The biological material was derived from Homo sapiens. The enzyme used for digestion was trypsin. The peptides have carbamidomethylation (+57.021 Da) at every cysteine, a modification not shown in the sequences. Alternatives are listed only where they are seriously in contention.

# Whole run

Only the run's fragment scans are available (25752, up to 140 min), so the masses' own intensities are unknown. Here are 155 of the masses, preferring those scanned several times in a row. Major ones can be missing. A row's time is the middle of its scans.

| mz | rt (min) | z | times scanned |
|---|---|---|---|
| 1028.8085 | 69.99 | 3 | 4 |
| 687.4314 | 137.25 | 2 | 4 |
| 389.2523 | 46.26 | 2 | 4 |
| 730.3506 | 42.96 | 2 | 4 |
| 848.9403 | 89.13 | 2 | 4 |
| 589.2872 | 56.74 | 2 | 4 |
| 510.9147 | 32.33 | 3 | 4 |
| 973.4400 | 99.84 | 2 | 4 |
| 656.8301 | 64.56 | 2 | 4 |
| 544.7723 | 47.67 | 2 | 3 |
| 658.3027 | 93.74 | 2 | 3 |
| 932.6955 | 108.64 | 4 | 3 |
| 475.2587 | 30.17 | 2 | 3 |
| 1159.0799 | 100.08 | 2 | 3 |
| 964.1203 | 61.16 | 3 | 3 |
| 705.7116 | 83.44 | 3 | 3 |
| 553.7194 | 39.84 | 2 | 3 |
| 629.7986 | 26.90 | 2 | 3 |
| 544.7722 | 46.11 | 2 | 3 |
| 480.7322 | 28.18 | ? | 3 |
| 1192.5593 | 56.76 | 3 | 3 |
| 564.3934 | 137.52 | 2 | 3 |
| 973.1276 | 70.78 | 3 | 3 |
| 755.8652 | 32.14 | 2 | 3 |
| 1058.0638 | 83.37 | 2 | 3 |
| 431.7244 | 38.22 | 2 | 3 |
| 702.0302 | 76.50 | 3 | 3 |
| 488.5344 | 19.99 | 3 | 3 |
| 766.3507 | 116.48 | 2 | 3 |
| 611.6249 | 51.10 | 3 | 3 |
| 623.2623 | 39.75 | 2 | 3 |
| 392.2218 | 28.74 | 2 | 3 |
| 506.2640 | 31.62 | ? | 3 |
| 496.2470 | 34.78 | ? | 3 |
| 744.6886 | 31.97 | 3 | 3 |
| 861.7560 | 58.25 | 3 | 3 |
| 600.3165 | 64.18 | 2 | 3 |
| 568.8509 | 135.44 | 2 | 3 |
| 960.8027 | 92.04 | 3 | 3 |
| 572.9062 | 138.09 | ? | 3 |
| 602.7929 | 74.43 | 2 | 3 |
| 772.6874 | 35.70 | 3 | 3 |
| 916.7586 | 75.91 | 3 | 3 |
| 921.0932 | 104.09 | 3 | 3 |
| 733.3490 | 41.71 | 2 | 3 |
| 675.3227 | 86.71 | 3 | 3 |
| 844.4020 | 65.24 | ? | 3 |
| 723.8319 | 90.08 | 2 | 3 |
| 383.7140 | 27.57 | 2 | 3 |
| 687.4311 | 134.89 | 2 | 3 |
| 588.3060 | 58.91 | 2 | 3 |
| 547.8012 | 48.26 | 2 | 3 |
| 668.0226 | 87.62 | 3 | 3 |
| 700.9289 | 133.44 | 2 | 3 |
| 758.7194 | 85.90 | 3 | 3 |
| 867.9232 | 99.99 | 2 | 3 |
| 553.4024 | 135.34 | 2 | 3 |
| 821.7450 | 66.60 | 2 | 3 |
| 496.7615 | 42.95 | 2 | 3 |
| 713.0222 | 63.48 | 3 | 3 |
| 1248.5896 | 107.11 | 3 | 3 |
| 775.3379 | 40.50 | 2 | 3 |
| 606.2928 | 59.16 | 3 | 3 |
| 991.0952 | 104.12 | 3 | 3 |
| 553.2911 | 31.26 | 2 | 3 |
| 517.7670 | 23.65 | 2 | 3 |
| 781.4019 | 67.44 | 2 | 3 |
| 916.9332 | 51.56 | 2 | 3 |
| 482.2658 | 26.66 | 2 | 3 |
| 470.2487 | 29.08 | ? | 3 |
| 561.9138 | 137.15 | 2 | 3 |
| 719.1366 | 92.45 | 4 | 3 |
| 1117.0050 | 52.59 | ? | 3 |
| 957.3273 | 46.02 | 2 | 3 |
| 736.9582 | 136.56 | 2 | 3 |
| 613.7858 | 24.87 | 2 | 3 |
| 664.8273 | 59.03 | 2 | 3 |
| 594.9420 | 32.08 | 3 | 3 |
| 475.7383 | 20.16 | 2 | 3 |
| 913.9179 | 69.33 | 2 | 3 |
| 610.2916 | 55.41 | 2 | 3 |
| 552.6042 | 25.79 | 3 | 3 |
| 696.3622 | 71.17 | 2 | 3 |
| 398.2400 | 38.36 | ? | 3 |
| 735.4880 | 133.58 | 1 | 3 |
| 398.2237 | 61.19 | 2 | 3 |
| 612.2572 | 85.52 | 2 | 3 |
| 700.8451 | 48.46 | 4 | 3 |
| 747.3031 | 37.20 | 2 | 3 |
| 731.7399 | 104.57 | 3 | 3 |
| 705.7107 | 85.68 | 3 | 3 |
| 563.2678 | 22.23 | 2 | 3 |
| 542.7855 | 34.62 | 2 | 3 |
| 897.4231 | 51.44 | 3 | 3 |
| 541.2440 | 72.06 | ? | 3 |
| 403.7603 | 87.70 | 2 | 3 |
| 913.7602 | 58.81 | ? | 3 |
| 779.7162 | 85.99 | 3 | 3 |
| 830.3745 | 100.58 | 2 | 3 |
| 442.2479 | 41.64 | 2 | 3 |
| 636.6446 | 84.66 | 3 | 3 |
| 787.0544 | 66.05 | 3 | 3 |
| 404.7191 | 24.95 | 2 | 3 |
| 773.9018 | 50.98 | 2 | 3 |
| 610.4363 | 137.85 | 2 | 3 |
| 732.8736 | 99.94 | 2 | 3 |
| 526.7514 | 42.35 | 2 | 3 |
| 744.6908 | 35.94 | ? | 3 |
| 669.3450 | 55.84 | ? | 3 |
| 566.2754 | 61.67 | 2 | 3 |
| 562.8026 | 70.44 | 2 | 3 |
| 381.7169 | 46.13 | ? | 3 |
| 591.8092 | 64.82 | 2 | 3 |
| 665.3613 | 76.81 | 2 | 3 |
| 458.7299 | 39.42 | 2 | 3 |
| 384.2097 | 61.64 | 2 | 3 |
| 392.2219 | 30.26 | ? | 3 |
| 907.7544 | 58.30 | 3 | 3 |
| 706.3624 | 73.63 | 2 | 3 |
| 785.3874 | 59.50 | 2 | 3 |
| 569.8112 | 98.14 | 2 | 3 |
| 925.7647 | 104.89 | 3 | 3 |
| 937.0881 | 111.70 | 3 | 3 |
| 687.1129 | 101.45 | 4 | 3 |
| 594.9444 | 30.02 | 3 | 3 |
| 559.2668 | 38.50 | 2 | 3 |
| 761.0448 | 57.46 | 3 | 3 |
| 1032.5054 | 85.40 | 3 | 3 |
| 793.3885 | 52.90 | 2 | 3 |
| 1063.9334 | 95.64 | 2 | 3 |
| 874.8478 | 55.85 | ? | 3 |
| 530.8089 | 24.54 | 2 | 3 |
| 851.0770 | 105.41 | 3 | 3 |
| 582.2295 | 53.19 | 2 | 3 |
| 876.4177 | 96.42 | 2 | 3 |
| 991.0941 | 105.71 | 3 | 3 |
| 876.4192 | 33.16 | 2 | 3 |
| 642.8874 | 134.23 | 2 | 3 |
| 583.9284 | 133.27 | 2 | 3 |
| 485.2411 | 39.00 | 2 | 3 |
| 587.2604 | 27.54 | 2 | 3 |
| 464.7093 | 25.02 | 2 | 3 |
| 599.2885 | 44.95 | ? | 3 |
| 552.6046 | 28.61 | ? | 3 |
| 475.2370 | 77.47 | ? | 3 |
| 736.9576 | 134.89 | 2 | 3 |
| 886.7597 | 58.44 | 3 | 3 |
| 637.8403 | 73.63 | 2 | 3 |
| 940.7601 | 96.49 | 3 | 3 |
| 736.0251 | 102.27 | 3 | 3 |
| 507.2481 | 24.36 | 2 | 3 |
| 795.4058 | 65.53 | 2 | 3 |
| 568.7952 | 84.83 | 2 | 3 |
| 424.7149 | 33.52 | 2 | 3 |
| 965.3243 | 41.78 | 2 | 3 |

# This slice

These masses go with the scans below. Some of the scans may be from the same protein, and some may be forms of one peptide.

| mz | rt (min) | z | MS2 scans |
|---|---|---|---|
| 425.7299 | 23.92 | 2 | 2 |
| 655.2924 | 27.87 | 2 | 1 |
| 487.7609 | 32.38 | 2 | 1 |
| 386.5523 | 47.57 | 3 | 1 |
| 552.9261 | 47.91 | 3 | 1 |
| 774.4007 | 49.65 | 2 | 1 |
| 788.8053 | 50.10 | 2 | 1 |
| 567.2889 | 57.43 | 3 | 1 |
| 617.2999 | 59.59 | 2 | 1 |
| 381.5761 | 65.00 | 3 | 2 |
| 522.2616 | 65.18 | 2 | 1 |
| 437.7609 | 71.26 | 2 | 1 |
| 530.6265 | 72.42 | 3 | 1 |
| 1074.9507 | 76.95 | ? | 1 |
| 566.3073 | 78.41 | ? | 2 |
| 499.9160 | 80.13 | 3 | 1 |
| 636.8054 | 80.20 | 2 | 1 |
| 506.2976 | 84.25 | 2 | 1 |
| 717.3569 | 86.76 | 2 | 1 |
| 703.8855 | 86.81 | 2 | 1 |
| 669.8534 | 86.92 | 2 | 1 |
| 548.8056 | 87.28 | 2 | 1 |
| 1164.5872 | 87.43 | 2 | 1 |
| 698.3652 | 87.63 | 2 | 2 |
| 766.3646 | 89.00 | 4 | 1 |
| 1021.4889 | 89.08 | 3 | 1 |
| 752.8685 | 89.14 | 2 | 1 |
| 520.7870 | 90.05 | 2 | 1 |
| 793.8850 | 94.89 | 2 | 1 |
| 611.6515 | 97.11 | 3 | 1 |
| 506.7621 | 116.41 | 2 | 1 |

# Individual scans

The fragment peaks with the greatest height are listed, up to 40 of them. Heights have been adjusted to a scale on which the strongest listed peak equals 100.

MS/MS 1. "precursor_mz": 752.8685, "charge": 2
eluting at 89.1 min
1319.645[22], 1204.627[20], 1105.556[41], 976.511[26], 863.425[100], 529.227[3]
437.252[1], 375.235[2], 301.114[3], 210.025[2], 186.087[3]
What each peak is: 186.087 b2; 301.114 b3; 375.235 y3; 529.227 b5; 863.425 y7; 976.511 y8; 1105.556 y9; 1204.627 y10; 1319.645 y11
Top hit: NADVEIPEFDLSR (99%)
Source protein: Prostacyclin synthase (PTGIS, Q16647)

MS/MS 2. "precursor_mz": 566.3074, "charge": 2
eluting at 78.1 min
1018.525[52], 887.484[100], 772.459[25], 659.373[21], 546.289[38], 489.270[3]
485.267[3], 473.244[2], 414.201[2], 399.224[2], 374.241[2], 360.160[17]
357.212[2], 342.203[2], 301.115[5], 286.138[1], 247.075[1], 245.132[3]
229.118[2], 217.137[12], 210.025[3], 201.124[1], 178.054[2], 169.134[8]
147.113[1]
What each peak is: 147.113 y1; 201.124 DL-CO internal; 217.137 a2; 229.118 DL internal; 245.132 b2; 247.075 MD internal; 286.138 LGD internal; 301.115 GDQ internal; 342.203 DLL internal; 357.212 y3-NH3; 360.160 b3; 374.241 y3; 399.224 DLLG internal; 414.201 LGDQ internal; 473.244 b4; 489.270 y4; 546.289 y5; 659.373 y6; 772.459 y7; 887.484 y8; 1018.525 y9
Top hit: IMDLLGDQVK (99%)
Source protein: Amine oxidase [flavin-containing] A (MAOA, P21397)

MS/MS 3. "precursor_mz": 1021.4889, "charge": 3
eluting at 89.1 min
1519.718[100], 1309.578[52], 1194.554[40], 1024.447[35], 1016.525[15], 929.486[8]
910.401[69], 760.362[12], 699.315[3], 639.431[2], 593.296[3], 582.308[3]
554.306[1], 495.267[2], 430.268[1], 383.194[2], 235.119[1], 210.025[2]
What each peak is: 235.119 PH internal; 383.194 PIDG internal; 582.308 b5; 699.315 y5; 760.362 y13²⁺; 910.401 y7; 929.486 b8; 1016.525 b9; 1024.447 y8; 1194.554 y10; 1309.578 y11; 1519.718 y13
Top hit: SLPHFLYASPDVSEPIDGLNPNEEEHR (90%)
Source protein: Platelet glycoprotein 4 (CD36, P16671)

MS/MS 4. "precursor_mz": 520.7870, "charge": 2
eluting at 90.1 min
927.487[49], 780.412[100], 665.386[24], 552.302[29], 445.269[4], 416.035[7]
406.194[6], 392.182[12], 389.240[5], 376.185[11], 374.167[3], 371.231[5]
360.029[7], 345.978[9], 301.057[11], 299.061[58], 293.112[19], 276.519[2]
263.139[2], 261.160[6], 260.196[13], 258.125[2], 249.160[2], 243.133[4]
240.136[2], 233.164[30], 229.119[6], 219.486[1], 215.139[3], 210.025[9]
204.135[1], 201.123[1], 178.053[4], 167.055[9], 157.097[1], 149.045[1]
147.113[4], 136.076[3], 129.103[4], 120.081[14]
What each peak is: 120.081 imm F; 129.103 y1-H2O; 136.076 imm Y; 147.113 y1; 201.123 DI-CO internal; 215.139 EI-CO internal; 229.119 DI internal; 233.164 a2; 243.133 EI internal; 260.196 y2; 261.160 b2; 293.112 YE internal; 371.231 y3-H2O; 376.185 b3; 389.240 y3; 392.182 DIY internal; 406.194 IYE internal; 552.302 y4; 665.386 y5; 780.412 y6; 927.487 y7
Top hit: LFDIYEIK (99%)
Source protein: Annexin A11 (ANXA11, P50995)

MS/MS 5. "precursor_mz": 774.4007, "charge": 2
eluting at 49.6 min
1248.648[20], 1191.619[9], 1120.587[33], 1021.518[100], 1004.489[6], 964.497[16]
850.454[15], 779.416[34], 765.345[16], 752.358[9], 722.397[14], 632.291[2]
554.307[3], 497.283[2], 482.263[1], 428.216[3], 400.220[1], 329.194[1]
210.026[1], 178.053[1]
What each peak is: 329.194 y3; 400.220 a5; 428.216 b5; 497.283 y5; 554.307 y6; 722.397 y8; 752.358 b9-NH3; 779.416 y9; 850.454 y10; 964.497 y11; 1004.489 y12-NH3; 1021.518 y12; 1120.587 y13; 1191.619 y14; 1248.648 y15
Top hit: GEIGAVGNAGPAGPAGPR (99%)
Source protein: Collagen alpha-2(I) chain (COL1A2, P08123)

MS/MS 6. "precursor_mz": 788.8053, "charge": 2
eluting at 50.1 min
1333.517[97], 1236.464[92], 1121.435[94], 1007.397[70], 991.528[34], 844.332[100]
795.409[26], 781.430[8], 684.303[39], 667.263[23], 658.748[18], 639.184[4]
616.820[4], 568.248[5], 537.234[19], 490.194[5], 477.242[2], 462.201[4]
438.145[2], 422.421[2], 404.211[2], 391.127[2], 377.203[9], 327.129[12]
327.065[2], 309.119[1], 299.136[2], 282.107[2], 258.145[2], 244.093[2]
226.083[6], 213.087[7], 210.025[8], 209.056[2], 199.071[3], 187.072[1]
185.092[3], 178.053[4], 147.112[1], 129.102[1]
What each peak is: 129.102 y1-H2O; 147.112 y1; 185.092 PD-CO internal; 213.087 PD internal; 226.083 b2-H2O; 244.093 b2; 258.145 y2-H2O; 327.129 NPD internal; 377.203 y3; 391.127 CTE internal; 438.145 NYC internal; 490.194 PDNY internal; 537.234 y4; 658.748 y10-NH3²⁺; 667.263 y10²⁺; 684.303 y5; 844.332 y6; 1007.397 y7; 1121.435 y8; 1236.464 y9; 1333.517 y10
Top hit: ENPDNYCFCTEK (99%)
Source protein: Platelet glycoprotein 4 (CD36, P16671)

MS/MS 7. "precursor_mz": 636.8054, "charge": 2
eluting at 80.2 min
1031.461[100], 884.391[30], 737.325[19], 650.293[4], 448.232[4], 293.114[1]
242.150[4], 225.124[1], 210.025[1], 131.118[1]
What each peak is: 225.124 b2-NH3; 242.150 b2; 448.232 y3; 650.293 y5; 737.325 y6; 884.391 y7; 1031.461 y8
Top hit: LQFFSSDICR (99%)
Source protein: Platelet glycoprotein 4 (CD36, P16671)

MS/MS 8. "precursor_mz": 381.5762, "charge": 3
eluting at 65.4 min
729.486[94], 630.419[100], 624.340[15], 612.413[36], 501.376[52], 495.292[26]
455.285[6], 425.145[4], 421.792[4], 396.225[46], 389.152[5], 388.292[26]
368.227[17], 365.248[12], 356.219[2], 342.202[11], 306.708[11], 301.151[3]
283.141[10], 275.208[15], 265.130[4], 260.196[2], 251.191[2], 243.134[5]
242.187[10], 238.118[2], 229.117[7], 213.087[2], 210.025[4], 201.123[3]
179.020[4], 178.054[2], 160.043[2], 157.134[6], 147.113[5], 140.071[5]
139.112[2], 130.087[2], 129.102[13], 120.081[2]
What each peak is: 129.102 y1-H2O; 130.087 y1-NH3; 147.113 y1; 242.187 y2-H2O; 251.191 y4²⁺; 260.196 y2; 283.141 b3-H2O; 301.151 b3; 342.202 DLL internal; 388.292 y3; 421.792 y7²⁺; 455.285 DLLL internal; 501.376 y4; 624.340 b6-H2O
Top hit: VSNDLLLKIK (55%); or VSNLDLLKIK (45%)
These differ by one swap of neighbours.
Source protein: Trifunctional purine biosynthetic protein adenosine-3 (GART, P22102), if the peptide is right

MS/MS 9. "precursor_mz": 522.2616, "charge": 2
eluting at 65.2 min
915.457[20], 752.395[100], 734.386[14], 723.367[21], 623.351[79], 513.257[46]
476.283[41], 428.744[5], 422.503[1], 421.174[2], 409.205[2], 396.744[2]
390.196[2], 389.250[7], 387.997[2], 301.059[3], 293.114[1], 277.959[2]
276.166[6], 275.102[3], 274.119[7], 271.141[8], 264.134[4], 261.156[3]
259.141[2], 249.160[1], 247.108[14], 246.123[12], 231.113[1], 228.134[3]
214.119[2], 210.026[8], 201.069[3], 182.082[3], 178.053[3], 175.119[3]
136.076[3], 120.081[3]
What each peak is: 120.081 imm F; 136.076 imm Y; 175.119 y1; 259.141 y2-NH3; 264.134 a2; 274.119 b2-H2O; 275.102 b2-NH3; 276.166 y2; 293.114 YE internal; 389.250 y3; 421.174 b3; 476.283 y4; 513.257 prec-H2O²⁺; 623.351 y5; 734.386 y6-H2O; 752.395 y6; 915.457 y7
Top hit: QYEFSLTR (99%)
Source protein: Thy-1 membrane glycoprotein (THY1, P04216)

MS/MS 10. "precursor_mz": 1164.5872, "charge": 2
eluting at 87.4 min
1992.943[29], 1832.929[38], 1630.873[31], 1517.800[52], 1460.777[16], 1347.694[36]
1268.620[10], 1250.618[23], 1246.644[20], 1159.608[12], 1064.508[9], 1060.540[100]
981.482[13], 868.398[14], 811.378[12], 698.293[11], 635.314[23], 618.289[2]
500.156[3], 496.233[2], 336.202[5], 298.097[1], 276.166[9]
What each peak is: 276.166 y2; 298.097 HC internal; 336.202 b3; 496.233 b4; 500.156 HCSD internal; 618.289 y5-NH3; 635.314 y5; 698.293 b6; 811.378 b7; 868.398 b8; 981.482 b9; 1060.540 y9; 1064.508 b10-H2O; 1159.608 y10; 1246.644 y11; 1250.618 b12-H2O; 1268.620 b12; 1347.694 y12; 1460.777 y13; 1517.800 y14; 1630.873 y15; 1832.929 y17
Top hit: VVHCSDLGLTSVPTNIPFDTR (99%)
Source protein: Asporin (ASPN, Q9BXN1)

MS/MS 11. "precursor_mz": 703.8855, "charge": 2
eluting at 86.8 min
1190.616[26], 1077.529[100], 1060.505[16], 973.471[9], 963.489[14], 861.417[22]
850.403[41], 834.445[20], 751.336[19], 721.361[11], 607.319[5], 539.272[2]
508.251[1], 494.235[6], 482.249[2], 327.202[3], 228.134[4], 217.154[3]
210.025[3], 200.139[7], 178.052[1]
What each peak is: 200.139 a2; 217.154 y2; 228.134 b2; 327.202 b3; 494.235 VEQH internal; 508.251 EQHI internal; 539.272 b9²⁺; 721.361 b6; 834.445 b7; 1060.505 b9-NH3; 1077.529 b9; 1190.616 b10
Top hit: NLVEQHIQDIVV (99%)
Source protein: Dolichyl-diphosphooligosaccharide--protein glycosyltransferase subunit 1 (RPN1, P04843)

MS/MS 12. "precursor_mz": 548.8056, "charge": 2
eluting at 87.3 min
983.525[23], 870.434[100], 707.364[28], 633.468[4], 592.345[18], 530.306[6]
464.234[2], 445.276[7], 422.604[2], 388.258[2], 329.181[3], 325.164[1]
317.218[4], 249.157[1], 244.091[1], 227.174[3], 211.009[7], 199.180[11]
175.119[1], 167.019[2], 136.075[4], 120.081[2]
What each peak is: 120.081 imm F; 136.075 imm Y; 199.180 a2; 227.174 b2; 317.218 y3; 388.258 y4; 445.276 y5; 592.345 y6; 707.364 y7; 870.434 y8; 983.525 y9
Top hit: LLYDFGAGLK (99%)
Source protein: Laminin subunit alpha-5 (LAMA5, O15230)

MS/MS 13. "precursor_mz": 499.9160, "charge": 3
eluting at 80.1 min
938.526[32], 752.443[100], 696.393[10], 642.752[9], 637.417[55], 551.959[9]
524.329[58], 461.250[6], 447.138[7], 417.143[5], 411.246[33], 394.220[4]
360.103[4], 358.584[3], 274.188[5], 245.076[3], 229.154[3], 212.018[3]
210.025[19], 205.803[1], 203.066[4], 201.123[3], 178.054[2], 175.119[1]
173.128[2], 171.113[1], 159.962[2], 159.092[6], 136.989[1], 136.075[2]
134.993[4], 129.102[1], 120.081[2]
What each peak is: 159.092 imm W; 173.128 a2; 201.123 b2; 203.066 SD internal; 245.076 DE internal; 274.188 y2; 360.103 DED internal; 394.220 y3-NH3; 411.246 y3; 417.143 DWD internal; 447.138 SDED internal; 461.250 y7-NH3²⁺; 524.329 y4; 637.417 y5; 752.443 y6; 938.526 y7
Top hit: ISDEDWDIIHRV (99%)
Source protein: Peroxisomal multifunctional enzyme type 2 (HSD17B4, P51659)

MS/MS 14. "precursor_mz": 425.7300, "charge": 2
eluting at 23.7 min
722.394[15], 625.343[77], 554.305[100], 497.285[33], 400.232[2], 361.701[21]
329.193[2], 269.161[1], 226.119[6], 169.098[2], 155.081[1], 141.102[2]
Relative to scan 5, the neutral mass is about 697.34 Da lighter. Recurring here: scan 5's y3, y5, y6 and y8.
What each peak is: 141.102 PA-CO internal; 155.081 GP internal; 169.098 PA internal; 226.119 b3; 329.193 y3; 361.701 y8²⁺; 400.232 y4; 497.285 y5; 554.305 y6; 625.343 y7; 722.394 y8
Top hit: AGPAGPAGPR (99%)
Source protein: Collagen alpha-2(I) chain (COL1A2, P08123)

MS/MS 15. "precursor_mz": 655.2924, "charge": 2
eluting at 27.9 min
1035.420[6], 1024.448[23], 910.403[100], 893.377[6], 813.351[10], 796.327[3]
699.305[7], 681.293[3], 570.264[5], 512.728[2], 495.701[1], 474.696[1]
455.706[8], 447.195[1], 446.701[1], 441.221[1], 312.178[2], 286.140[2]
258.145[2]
Compared with scan 3, the neutral mass is about 1752.87 Da lighter. The peaks in common include scan 3's y5, y7 and y8.
What each peak is: 258.145 a3; 286.140 b3; 312.178 y2; 441.221 y3; 446.701 y7-H2O²⁺; 447.195 y7-NH3²⁺; 455.706 y7²⁺; 512.728 y8²⁺; 570.264 y4; 681.293 y5-H2O; 699.305 y5; 796.327 y6-NH3; 813.351 y6; 893.377 y7-NH3; 910.403 y7; 1024.448 y8
Top hit: DGLNPNEEEHR (99%)
Source protein: Platelet glycoprotein 4 (CD36, P16671)

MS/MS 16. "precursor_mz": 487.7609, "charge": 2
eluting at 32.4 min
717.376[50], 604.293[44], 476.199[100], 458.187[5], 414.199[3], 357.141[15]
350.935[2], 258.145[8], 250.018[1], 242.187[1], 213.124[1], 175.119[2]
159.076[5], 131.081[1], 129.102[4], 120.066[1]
What each peak is: 120.066 y1; 131.081 a2; 159.076 b2; 242.187 LK internal; 258.145 b3; 357.141 PGSD internal; 458.187 y5-H2O; 476.199 y5; 604.293 y6; 717.376 y7
Top hit: TGVLKPGSDT (99%)
Source protein: Chymase (CMA1, P23946)

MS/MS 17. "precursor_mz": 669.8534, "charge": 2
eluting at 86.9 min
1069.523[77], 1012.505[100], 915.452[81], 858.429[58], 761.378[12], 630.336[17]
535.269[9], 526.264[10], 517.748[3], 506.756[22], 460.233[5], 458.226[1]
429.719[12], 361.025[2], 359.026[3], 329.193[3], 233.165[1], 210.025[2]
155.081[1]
What each peak is: 155.081 GP internal; 329.193 y3; 429.719 y8²⁺; 458.226 y9²⁺; 460.233 y4; 506.756 y10²⁺; 535.269 y11²⁺; 630.336 y6; 761.378 y7; 858.429 y8; 915.452 y9; 1012.505 y10; 1069.523 y11
Top hit: VGLGPGPMGLMGPR (99%)
Source protein: Collagen alpha-2(I) chain (COL1A2, P08123)

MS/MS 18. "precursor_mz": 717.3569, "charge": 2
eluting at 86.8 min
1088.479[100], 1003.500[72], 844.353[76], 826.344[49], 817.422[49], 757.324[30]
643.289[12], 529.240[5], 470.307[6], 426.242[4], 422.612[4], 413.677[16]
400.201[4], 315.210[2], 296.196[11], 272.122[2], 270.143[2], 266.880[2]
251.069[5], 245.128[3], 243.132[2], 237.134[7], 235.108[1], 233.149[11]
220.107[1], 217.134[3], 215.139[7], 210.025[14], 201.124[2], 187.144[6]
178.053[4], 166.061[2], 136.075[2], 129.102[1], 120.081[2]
What each peak is: 120.081 imm F; 136.075 imm Y; 215.139 y2-H2O; 217.134 PF-CO internal; 233.149 y2; 237.134 b2; 245.128 PF internal; 400.201 b3; 413.677 b7-H2O²⁺; 529.240 b4; 643.289 b5; 757.324 b6; 826.344 b7-H2O; 844.353 b7; 1088.479 b9
Top hit: VHYENNSPFLTI (99%)
Source protein: Dolichyl-diphosphooligosaccharide--protein glycosyltransferase subunit 1 (RPN1, P04843)

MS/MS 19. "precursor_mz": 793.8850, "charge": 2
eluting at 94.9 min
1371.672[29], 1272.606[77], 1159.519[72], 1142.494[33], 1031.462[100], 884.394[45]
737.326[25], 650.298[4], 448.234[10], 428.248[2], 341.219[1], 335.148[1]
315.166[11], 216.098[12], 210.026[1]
Compared with scan 7, this peptide measures about 314.16 Da heavier. The peaks in common include that scan's y3, y5, y6, y7 and y8.
What each peak is: 216.098 b2; 315.166 b3; 335.148 y2; 341.219 QVL internal; 428.248 b4; 448.234 y3; 650.298 y5; 737.326 y6; 884.394 y7; 1031.462 y8; 1142.494 y9-NH3; 1159.519 y9; 1272.606 y10; 1371.672 y11
Top hit: SQVLQFFSSDICR (99%)
Source protein: Platelet glycoprotein 4 (CD36, P16671)

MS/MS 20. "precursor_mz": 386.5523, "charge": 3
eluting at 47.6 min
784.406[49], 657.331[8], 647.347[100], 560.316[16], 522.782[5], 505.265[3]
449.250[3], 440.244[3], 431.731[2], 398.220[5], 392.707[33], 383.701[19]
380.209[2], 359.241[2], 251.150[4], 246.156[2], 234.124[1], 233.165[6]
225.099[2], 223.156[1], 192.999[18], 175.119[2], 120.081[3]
What each peak is: 120.081 imm F; 175.119 y1; 223.156 LH-CO internal; 225.099 HS internal; 233.165 a2; 246.156 y2; 251.150 LH internal; 359.241 y3; 383.701 y7-H2O²⁺; 392.707 y7²⁺; 398.220 FLH internal; 440.244 y8-H2O²⁺; 449.250 y8²⁺; 522.782 y9²⁺; 560.316 y5; 647.347 y6; 784.406 y7
Top hit: IFLHSNSIAR (99%)
Source protein: Asporin (ASPN, Q9BXN1)

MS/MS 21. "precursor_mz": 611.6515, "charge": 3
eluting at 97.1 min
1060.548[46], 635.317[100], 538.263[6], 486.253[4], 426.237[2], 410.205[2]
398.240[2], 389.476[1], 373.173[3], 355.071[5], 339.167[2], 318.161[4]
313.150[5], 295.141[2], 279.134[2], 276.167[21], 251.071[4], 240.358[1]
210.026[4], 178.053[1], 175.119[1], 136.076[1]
Against scan 10, the neutral mass is about 495.23 Da lighter. The peaks in common include scan 10's y2, y5 and y9. Moved by the same mass: scan 10's b8 to 373.173 (b4 here), b9 to 486.253 (b5 here).
What each peak is: 175.119 y1; 276.167 y2; 295.141 PTN-H2O internal; 313.150 PTN internal; 318.161 y5²⁺; 373.173 b4; 426.237 PTNI internal; 486.253 b5; 538.263 y4; 635.317 y5; 1060.548 y9
Top hit: SDLGLTSVPTNIPFDTR (90%)
Source protein: Asporin (ASPN, Q9BXN1)

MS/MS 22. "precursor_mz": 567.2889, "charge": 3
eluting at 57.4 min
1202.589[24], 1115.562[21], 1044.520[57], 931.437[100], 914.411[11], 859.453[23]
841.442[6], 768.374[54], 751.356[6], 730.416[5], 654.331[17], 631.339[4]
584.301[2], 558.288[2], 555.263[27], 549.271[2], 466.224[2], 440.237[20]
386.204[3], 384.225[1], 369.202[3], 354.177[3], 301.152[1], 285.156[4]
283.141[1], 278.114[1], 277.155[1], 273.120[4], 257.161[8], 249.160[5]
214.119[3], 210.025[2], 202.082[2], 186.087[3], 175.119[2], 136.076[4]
What each peak is: 136.076 imm Y; 175.119 y1; 186.087 b3; 202.082 NS internal; 214.119 VN internal; 249.160 LY-CO internal; 257.161 a4; 273.120 NSA internal; 277.155 LY internal; 278.114 YN internal; 283.141 VNS-H2O internal; 285.156 b4; 301.152 VNS internal; 369.202 y3; 384.225 b5; 386.204 NSAL internal; 440.237 y4; 466.224 y8²⁺; 555.263 y5; 558.288 y10²⁺; 654.331 y6; 751.356 y7-NH3; 768.374 y7; 914.411 y8-NH3; 931.437 y8; 1044.520 y9; 1115.562 y10; 1202.589 y11
Top hit: AGGVVNSALYNVDAGHR (99%)
Source protein: Prohibitin 1 (PHB1, P35232)

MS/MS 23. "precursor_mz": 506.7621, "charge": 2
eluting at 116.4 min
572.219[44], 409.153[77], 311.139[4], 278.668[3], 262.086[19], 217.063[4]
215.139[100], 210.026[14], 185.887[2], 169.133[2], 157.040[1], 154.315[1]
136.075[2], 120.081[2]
What each peak is: 120.081 imm F; 136.075 imm Y; 215.139 y2; 262.086 b2; 311.139 FY internal; 409.153 b3; 572.219 b4
Top hit: M(+15.99)NFYILPV (98%)
Source protein: Mast cell carboxypeptidase A (CPA3, P15088)

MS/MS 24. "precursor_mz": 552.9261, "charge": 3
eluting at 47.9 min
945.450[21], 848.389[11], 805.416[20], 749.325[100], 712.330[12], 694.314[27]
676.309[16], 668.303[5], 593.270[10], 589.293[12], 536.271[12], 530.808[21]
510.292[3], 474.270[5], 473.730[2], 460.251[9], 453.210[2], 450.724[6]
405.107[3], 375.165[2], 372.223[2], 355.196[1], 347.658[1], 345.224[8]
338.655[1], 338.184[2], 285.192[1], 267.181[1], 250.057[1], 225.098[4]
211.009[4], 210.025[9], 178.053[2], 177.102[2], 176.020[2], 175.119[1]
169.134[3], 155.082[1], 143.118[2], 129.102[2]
What each peak is: 175.119 y1; 225.098 b2; 338.184 b3; 345.224 y3; 347.658 b7-H2O²⁺; 375.165 y6²⁺; 405.107 CED internal; 453.210 b4; 460.251 y4; 589.293 y5; 593.270 b6-H2O; 694.314 b7-H2O; 712.330 b7; 749.325 y6; 848.389 y7; 945.450 y8
Top hit: SHLDGTTPVCEDIGR (99%)
Source protein: Cytochrome b-c1 complex subunit 1, mitochondrial (UQCRC1, P31930)

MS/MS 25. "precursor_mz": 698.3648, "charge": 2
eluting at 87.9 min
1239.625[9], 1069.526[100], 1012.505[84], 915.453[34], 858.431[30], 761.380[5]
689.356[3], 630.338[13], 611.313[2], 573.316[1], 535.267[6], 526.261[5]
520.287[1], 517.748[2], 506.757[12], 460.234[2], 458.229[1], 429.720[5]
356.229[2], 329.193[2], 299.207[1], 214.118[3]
Relative to scan 17, the neutral mass is about 57.02 Da heavier. Shared peaks include that scan's y8, y8²⁺, y9, y9²⁺, y10, y10²⁺, y11 and y11²⁺.
What each peak is: 214.118 b3; 329.193 y3; 429.720 y8²⁺; 458.229 y9²⁺; 460.234 y4; 506.757 y10²⁺; 520.287 b7-H2O; 535.267 y11²⁺; 573.316 y5; 630.338 y6; 689.356 prec-H2O²⁺; 761.380 y7; 858.431 y8; 915.453 y9; 1012.505 y10; 1069.526 y11; 1239.625 y13
Top hit: GVGLGPGPMGLMGPR (99%)
Source protein: Collagen alpha-2(I) chain (COL1A2, P08123)

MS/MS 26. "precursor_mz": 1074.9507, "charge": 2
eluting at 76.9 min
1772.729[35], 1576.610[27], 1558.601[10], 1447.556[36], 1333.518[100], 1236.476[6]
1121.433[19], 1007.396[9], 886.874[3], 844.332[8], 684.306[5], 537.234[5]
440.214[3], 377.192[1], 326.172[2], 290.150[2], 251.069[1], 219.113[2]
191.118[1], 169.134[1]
Against scan 6, this peptide measures about 572.29 Da heavier. The peaks in common include that scan's y4, y5, y6, y7, y8, y9 and y10.
What each peak is: 191.118 a2; 219.113 b2; 290.150 b3; 326.172 PVE internal; 440.214 PVEN internal; 537.234 y4; 684.306 y5; 844.332 y6; 886.874 y14²⁺; 1007.396 y7; 1121.433 y8; 1236.476 y9; 1333.518 y10; 1447.556 y11; 1558.601 y12-H2O; 1576.610 y12; 1772.729 b15
Top hit: AFASPVENPDNYCFCTEK (99%)
Source protein: Platelet glycoprotein 4 (CD36, P16671)

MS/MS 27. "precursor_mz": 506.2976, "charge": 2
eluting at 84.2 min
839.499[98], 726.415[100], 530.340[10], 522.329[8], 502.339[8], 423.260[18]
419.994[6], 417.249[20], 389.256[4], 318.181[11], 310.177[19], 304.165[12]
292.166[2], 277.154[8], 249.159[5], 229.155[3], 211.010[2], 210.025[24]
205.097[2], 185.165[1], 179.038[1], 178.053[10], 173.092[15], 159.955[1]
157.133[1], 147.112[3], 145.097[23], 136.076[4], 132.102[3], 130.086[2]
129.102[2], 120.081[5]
What each peak is: 120.081 imm F; 129.102 y1-H2O; 130.086 y1-NH3; 136.076 imm Y; 145.097 a2; 147.112 y1; 173.092 b2; 205.097 GF internal; 249.159 LY-CO internal; 277.154 LY internal; 292.166 y2-H2O; 304.165 GFV internal; 310.177 y2; 318.181 LGF internal; 417.249 LGFV internal; 423.260 y3; 522.329 y4; 726.415 y6; 839.499 y7
Top hit: TALGFVLYK (99%)
Source protein: Amine oxidase [flavin-containing] A (MAOA, P21397)

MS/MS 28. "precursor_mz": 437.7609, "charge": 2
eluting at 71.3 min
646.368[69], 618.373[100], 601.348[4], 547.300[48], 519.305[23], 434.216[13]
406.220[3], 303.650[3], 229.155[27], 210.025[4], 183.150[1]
What each peak is: 229.155 y2; 406.220 a3; 434.216 b3; 519.305 a4; 547.300 b4; 618.373 a5; 646.368 b5
Top hit: RNYIVPI (95%)
Source protein: Platelet glycoprotein 4 (CD36, P16671)

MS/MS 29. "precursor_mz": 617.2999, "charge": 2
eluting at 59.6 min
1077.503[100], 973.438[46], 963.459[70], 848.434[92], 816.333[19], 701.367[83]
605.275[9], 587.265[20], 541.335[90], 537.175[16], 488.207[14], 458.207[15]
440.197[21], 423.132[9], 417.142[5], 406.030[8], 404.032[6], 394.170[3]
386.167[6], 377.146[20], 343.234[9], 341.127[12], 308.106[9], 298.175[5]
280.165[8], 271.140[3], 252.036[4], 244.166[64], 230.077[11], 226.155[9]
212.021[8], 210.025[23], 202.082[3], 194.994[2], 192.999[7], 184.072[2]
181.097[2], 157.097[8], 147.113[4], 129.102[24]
What each peak is: 129.102 a2; 147.113 y1; 157.097 b2; 202.082 ND-CO internal; 226.155 y2-H2O; 230.077 ND internal; 244.166 y2; 271.140 b3; 280.165 PTV-H2O internal; 298.175 PTV internal; 308.106 FC internal; 343.234 y3; 377.146 NDF internal; 386.167 b4; 423.132 DFC internal; 458.207 CPTV internal; 537.175 NDFC internal; 541.335 y5; 701.367 y6; 848.434 y7; 963.459 y8; 1077.503 y9
Top hit: GVNDFCPTVPK (99%)
Source protein: Asporin (ASPN, Q9BXN1)

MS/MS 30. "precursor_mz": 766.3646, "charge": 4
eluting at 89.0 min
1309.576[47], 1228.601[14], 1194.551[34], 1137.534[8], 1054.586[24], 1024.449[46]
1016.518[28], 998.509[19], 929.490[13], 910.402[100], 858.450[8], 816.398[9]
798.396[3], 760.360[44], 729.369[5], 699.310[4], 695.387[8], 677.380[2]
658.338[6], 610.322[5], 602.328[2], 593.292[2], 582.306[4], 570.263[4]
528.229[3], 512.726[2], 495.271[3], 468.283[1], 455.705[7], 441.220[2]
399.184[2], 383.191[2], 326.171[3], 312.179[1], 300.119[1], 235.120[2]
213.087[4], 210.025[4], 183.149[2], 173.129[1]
The same neutral mass as scan 3, at another charge and at about the same time. Shared peaks include that scan's b8, b9, y5, y7, y8, y10, y11 and y13²⁺.
What each peak is: 173.129 a2; 213.087 PD internal; 235.120 PH internal; 300.119 SPD internal; 312.179 y2; 326.171 PID internal; 383.191 PIDG internal; 441.220 y3; 455.705 y7²⁺; 495.271 LPHF internal; 512.726 y8²⁺; 528.229 PDVSE internal; 570.263 y4; 582.306 b5; 610.322 PIDGLN internal; 658.338 PHFLY internal; 677.380 b6-H2O; 695.387 b6; 699.310 y5; 729.369 PHFLYA internal; 760.360 y13²⁺; 858.450 b7; 910.402 y7; 929.490 b8; 998.509 b9-H2O; 1016.518 b9; 1024.449 y8; 1137.534 y9; 1194.551 y10; 1228.601 b11; 1309.576 y11
Top hit: SLPHFLYASPDVSEPIDGLNPNEEEHR (99%)
Source protein: Platelet glycoprotein 4 (CD36, P16671)

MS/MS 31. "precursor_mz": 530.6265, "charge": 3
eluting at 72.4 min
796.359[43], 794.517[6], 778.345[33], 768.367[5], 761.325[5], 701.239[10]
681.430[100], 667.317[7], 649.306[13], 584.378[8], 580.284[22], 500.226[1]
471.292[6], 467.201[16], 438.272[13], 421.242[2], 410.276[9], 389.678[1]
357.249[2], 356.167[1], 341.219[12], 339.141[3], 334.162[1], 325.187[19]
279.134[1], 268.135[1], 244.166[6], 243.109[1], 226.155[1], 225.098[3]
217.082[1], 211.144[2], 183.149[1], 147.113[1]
What each peak is: 147.113 y1; 183.149 IP-CO internal; 211.144 IP internal; 217.082 SE internal; 225.098 b2; 226.155 y2-H2O; 243.109 NQ internal; 244.166 y2; 325.187 PLN internal; 334.162 b6²⁺; 339.141 b3; 341.219 y6²⁺; 357.249 y3; 389.678 b7-H2O²⁺; 438.272 IPLN internal; 467.201 b4; 471.292 y4; 580.284 b5; 584.378 y5; 649.306 b6-H2O; 667.317 b6; 681.430 y6; 768.367 a7; 778.345 b7-H2O; 794.517 y7; 796.359 b7
Top hit: SHNQLSEIPLNLPK (99%)
Source protein: Asporin (ASPN, Q9BXN1)

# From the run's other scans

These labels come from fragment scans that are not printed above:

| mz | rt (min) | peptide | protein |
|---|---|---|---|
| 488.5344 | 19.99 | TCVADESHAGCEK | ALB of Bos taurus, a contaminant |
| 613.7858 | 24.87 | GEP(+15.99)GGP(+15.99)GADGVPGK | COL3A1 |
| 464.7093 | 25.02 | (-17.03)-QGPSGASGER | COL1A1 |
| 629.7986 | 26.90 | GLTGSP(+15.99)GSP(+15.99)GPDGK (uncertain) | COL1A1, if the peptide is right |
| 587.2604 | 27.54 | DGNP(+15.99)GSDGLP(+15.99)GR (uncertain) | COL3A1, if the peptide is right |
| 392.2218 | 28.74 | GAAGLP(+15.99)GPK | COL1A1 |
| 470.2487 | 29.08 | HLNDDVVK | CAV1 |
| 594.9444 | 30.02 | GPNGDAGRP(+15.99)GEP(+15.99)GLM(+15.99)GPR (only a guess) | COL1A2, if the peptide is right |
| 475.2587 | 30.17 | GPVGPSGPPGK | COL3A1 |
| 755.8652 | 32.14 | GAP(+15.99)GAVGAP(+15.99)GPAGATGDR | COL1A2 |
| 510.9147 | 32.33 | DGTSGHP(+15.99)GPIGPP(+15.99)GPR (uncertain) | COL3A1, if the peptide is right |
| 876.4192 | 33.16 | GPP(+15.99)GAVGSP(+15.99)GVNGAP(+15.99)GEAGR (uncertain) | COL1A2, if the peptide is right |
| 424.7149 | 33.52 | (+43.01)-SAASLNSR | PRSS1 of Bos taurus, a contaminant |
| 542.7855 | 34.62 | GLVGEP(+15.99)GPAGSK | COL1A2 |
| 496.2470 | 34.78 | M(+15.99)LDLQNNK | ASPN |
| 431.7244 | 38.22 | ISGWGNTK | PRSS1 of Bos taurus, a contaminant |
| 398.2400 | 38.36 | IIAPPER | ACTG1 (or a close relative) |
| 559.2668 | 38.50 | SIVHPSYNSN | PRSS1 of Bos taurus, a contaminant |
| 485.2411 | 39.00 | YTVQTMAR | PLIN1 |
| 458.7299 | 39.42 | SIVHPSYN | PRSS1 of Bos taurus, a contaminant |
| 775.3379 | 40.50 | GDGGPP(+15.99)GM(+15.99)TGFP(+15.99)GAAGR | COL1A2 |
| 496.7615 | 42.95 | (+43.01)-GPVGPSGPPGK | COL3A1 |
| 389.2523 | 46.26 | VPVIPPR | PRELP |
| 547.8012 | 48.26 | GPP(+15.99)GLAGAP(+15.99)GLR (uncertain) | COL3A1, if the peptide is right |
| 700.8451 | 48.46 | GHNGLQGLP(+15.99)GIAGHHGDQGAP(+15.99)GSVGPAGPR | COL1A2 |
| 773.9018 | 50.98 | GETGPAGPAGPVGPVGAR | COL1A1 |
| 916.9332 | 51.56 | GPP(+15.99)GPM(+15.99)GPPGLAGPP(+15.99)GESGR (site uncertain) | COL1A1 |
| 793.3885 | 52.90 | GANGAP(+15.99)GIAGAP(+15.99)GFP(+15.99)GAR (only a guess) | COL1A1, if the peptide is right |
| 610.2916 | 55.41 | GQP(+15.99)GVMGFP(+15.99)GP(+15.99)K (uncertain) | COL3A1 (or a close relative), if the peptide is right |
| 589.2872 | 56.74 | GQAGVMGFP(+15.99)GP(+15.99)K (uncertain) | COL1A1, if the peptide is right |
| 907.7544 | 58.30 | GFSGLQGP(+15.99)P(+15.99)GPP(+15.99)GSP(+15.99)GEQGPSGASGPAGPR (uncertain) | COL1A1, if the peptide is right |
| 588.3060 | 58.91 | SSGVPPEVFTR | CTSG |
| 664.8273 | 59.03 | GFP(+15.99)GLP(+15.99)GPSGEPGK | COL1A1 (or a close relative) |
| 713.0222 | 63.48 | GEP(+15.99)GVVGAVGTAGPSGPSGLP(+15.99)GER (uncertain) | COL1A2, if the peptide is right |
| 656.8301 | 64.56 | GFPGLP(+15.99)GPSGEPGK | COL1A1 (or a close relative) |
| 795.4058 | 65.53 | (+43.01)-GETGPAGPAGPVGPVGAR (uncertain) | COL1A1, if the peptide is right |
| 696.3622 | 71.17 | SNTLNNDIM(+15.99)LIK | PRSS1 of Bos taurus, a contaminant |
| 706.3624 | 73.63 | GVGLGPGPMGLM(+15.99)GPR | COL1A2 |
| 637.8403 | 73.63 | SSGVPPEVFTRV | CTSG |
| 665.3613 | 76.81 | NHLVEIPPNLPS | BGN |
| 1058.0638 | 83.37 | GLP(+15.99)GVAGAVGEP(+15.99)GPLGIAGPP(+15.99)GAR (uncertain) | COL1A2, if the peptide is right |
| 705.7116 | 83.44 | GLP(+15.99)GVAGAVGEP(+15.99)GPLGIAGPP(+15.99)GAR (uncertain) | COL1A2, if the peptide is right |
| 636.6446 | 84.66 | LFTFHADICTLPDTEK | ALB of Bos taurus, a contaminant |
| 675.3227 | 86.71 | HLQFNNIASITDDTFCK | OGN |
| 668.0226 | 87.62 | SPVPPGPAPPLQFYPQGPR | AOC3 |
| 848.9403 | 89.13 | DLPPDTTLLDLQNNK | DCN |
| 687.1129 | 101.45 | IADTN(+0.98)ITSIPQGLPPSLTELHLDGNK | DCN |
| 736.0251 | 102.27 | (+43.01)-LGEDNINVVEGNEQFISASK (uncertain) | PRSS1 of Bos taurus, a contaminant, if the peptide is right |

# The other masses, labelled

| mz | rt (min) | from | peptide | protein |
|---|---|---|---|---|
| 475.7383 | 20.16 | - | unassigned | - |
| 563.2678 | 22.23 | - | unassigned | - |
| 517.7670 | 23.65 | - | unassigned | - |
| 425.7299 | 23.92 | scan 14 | AGPAGPAGPR | COL1A2 |
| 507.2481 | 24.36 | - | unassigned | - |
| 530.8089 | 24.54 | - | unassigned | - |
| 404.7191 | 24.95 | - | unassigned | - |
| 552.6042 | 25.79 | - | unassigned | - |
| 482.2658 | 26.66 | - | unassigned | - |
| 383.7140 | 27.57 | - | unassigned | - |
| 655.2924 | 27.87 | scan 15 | DGLNPNEEEHR | CD36 |
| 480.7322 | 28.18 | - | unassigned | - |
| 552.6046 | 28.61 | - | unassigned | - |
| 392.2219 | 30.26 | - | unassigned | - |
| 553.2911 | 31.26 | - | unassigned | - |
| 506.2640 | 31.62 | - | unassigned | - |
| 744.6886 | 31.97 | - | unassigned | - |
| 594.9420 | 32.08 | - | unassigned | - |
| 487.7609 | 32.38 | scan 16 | TGVLKPGSDT | CMA1 |
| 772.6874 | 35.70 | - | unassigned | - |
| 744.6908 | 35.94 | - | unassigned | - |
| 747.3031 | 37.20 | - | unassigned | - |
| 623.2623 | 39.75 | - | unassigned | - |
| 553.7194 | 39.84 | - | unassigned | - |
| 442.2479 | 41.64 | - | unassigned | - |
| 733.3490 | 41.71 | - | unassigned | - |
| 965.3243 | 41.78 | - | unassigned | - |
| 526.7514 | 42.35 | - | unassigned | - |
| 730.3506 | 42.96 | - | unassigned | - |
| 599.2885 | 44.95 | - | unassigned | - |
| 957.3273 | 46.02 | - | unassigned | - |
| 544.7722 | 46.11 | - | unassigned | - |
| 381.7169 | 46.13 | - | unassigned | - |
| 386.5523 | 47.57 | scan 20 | IFLHSNSIAR | ASPN |
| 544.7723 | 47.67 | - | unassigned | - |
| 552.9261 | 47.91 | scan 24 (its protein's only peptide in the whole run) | SHLDGTTPVCEDIGR | UQCRC1 (rests on one peptide) |
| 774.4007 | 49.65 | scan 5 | GEIGAVGNAGPAGPAGPR | COL1A2 |
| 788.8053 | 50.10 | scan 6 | ENPDNYCFCTEK | CD36 |
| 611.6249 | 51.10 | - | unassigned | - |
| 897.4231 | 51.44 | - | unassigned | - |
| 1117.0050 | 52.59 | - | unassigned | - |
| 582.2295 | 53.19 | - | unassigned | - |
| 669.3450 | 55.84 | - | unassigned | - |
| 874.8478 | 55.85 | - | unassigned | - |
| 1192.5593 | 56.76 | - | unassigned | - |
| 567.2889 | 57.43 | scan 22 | AGGVVNSALYNVDAGHR | PHB1 |
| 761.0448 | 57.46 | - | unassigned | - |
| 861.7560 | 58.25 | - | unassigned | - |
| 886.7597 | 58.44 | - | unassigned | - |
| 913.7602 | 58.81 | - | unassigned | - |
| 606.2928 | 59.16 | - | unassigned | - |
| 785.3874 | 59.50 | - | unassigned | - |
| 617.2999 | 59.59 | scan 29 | GVNDFCPTVPK | ASPN |
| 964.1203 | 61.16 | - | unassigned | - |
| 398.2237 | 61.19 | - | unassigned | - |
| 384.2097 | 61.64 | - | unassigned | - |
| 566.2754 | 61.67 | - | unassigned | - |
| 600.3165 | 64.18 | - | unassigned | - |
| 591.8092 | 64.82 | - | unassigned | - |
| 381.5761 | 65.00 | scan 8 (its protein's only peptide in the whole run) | VSNDLLLKIK (uncertain) | GART, if the peptide is right (rests on one peptide) |
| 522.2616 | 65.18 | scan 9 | QYEFSLTR | THY1 |
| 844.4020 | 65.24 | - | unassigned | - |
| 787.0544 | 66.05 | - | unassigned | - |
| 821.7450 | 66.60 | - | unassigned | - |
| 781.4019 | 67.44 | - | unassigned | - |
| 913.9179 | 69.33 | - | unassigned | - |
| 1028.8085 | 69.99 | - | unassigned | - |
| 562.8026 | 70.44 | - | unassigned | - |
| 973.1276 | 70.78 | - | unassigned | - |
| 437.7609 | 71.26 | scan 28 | RNYIVPI | CD36 |
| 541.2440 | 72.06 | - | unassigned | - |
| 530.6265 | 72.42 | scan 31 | SHNQLSEIPLNLPK | ASPN |
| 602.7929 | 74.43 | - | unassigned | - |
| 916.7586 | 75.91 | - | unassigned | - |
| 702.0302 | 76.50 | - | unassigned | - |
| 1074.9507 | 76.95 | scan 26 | AFASPVENPDNYCFCTEK | CD36 |
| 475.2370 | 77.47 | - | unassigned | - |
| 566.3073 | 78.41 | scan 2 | IMDLLGDQVK | MAOA |
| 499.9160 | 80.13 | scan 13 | ISDEDWDIIHRV | HSD17B4 |
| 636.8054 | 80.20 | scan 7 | LQFFSSDICR | CD36 |
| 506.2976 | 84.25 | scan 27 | TALGFVLYK | MAOA |
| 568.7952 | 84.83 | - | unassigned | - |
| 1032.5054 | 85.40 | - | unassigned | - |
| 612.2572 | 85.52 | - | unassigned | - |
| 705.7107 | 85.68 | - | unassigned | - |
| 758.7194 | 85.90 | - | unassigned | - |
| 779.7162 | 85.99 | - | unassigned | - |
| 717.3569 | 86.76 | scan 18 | VHYENNSPFLTI | RPN1 |
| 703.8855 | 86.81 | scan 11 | NLVEQHIQDIVV | RPN1 |
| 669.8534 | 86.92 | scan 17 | VGLGPGPMGLMGPR | COL1A2 |
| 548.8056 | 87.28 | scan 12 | LLYDFGAGLK | LAMA5 |
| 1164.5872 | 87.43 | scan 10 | VVHCSDLGLTSVPTNIPFDTR | ASPN |
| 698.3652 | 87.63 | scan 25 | GVGLGPGPMGLMGPR | COL1A2 |
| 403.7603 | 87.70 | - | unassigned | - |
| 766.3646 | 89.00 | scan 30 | SLPHFLYASPDVSEPIDGLNPNEEEHR | CD36 |
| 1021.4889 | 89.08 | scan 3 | SLPHFLYASPDVSEPIDGLNPNEEEHR | CD36 |
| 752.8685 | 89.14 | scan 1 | NADVEIPEFDLSR | PTGIS |
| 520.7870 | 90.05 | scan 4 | LFDIYEIK | ANXA11 |
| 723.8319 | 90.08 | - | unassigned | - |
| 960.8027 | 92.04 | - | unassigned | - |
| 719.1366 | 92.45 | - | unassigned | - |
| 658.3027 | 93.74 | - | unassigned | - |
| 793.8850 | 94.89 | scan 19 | SQVLQFFSSDICR | CD36 |
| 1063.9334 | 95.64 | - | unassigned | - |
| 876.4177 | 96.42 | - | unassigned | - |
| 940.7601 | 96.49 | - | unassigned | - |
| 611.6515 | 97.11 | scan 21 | SDLGLTSVPTNIPFDTR | ASPN |
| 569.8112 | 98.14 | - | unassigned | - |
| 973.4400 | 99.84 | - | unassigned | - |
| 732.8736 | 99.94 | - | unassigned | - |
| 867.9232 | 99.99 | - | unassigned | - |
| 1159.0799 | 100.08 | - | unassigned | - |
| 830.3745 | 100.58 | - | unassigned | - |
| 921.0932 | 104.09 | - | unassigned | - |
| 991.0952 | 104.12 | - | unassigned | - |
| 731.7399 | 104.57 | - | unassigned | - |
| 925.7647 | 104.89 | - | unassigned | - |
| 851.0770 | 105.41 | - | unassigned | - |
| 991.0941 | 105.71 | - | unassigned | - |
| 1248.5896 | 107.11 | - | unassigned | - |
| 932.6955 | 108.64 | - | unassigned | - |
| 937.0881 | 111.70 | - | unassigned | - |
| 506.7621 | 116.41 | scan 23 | M(+15.99)NFYILPV | CPA3 |
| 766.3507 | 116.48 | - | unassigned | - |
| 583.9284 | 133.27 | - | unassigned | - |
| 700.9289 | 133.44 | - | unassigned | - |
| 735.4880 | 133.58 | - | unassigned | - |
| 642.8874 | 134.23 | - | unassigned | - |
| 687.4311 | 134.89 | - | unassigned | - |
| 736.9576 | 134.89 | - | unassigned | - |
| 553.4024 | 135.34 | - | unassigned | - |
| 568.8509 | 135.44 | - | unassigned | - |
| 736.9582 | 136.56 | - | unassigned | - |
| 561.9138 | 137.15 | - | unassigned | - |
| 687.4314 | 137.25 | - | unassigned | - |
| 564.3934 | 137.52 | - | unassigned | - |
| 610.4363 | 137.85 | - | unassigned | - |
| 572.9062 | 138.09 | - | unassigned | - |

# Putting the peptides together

- Scans 2 and 27: 2 peptides of Amine oxidase [flavin-containing] A (MAOA, P21397). These scans cover residues 230-239 and 512-520 of its 527 residues.
- Scans 3, 6, 7, 15, 19, 26, 28 and 30: 7 peptides of Platelet glycoprotein 4 (CD36, P16671). These scans cover residues 261-273, 299-316, 342-368 and 407-413 of its 472 residues.
- Scans 5, 14, 17 and 25: 4 peptides of Collagen alpha-2(I) chain (COL1A2, P08123). These scans cover residues 85-99 and 265-282 of its 1366 residues.
- Scans 10, 20, 21, 29 and 31: 5 peptides of Asporin (ASPN, Q9BXN1). These scans cover residues 85-105, 158-171, 317-326 and 328-338 of its 380 residues.
- Scans 11 and 18: 2 peptides of Dolichyl-diphosphooligosaccharide--protein glycosyltransferase subunit 1 (RPN1, P04843). These scans cover residues 216-227 and 415-426 of its 607 residues.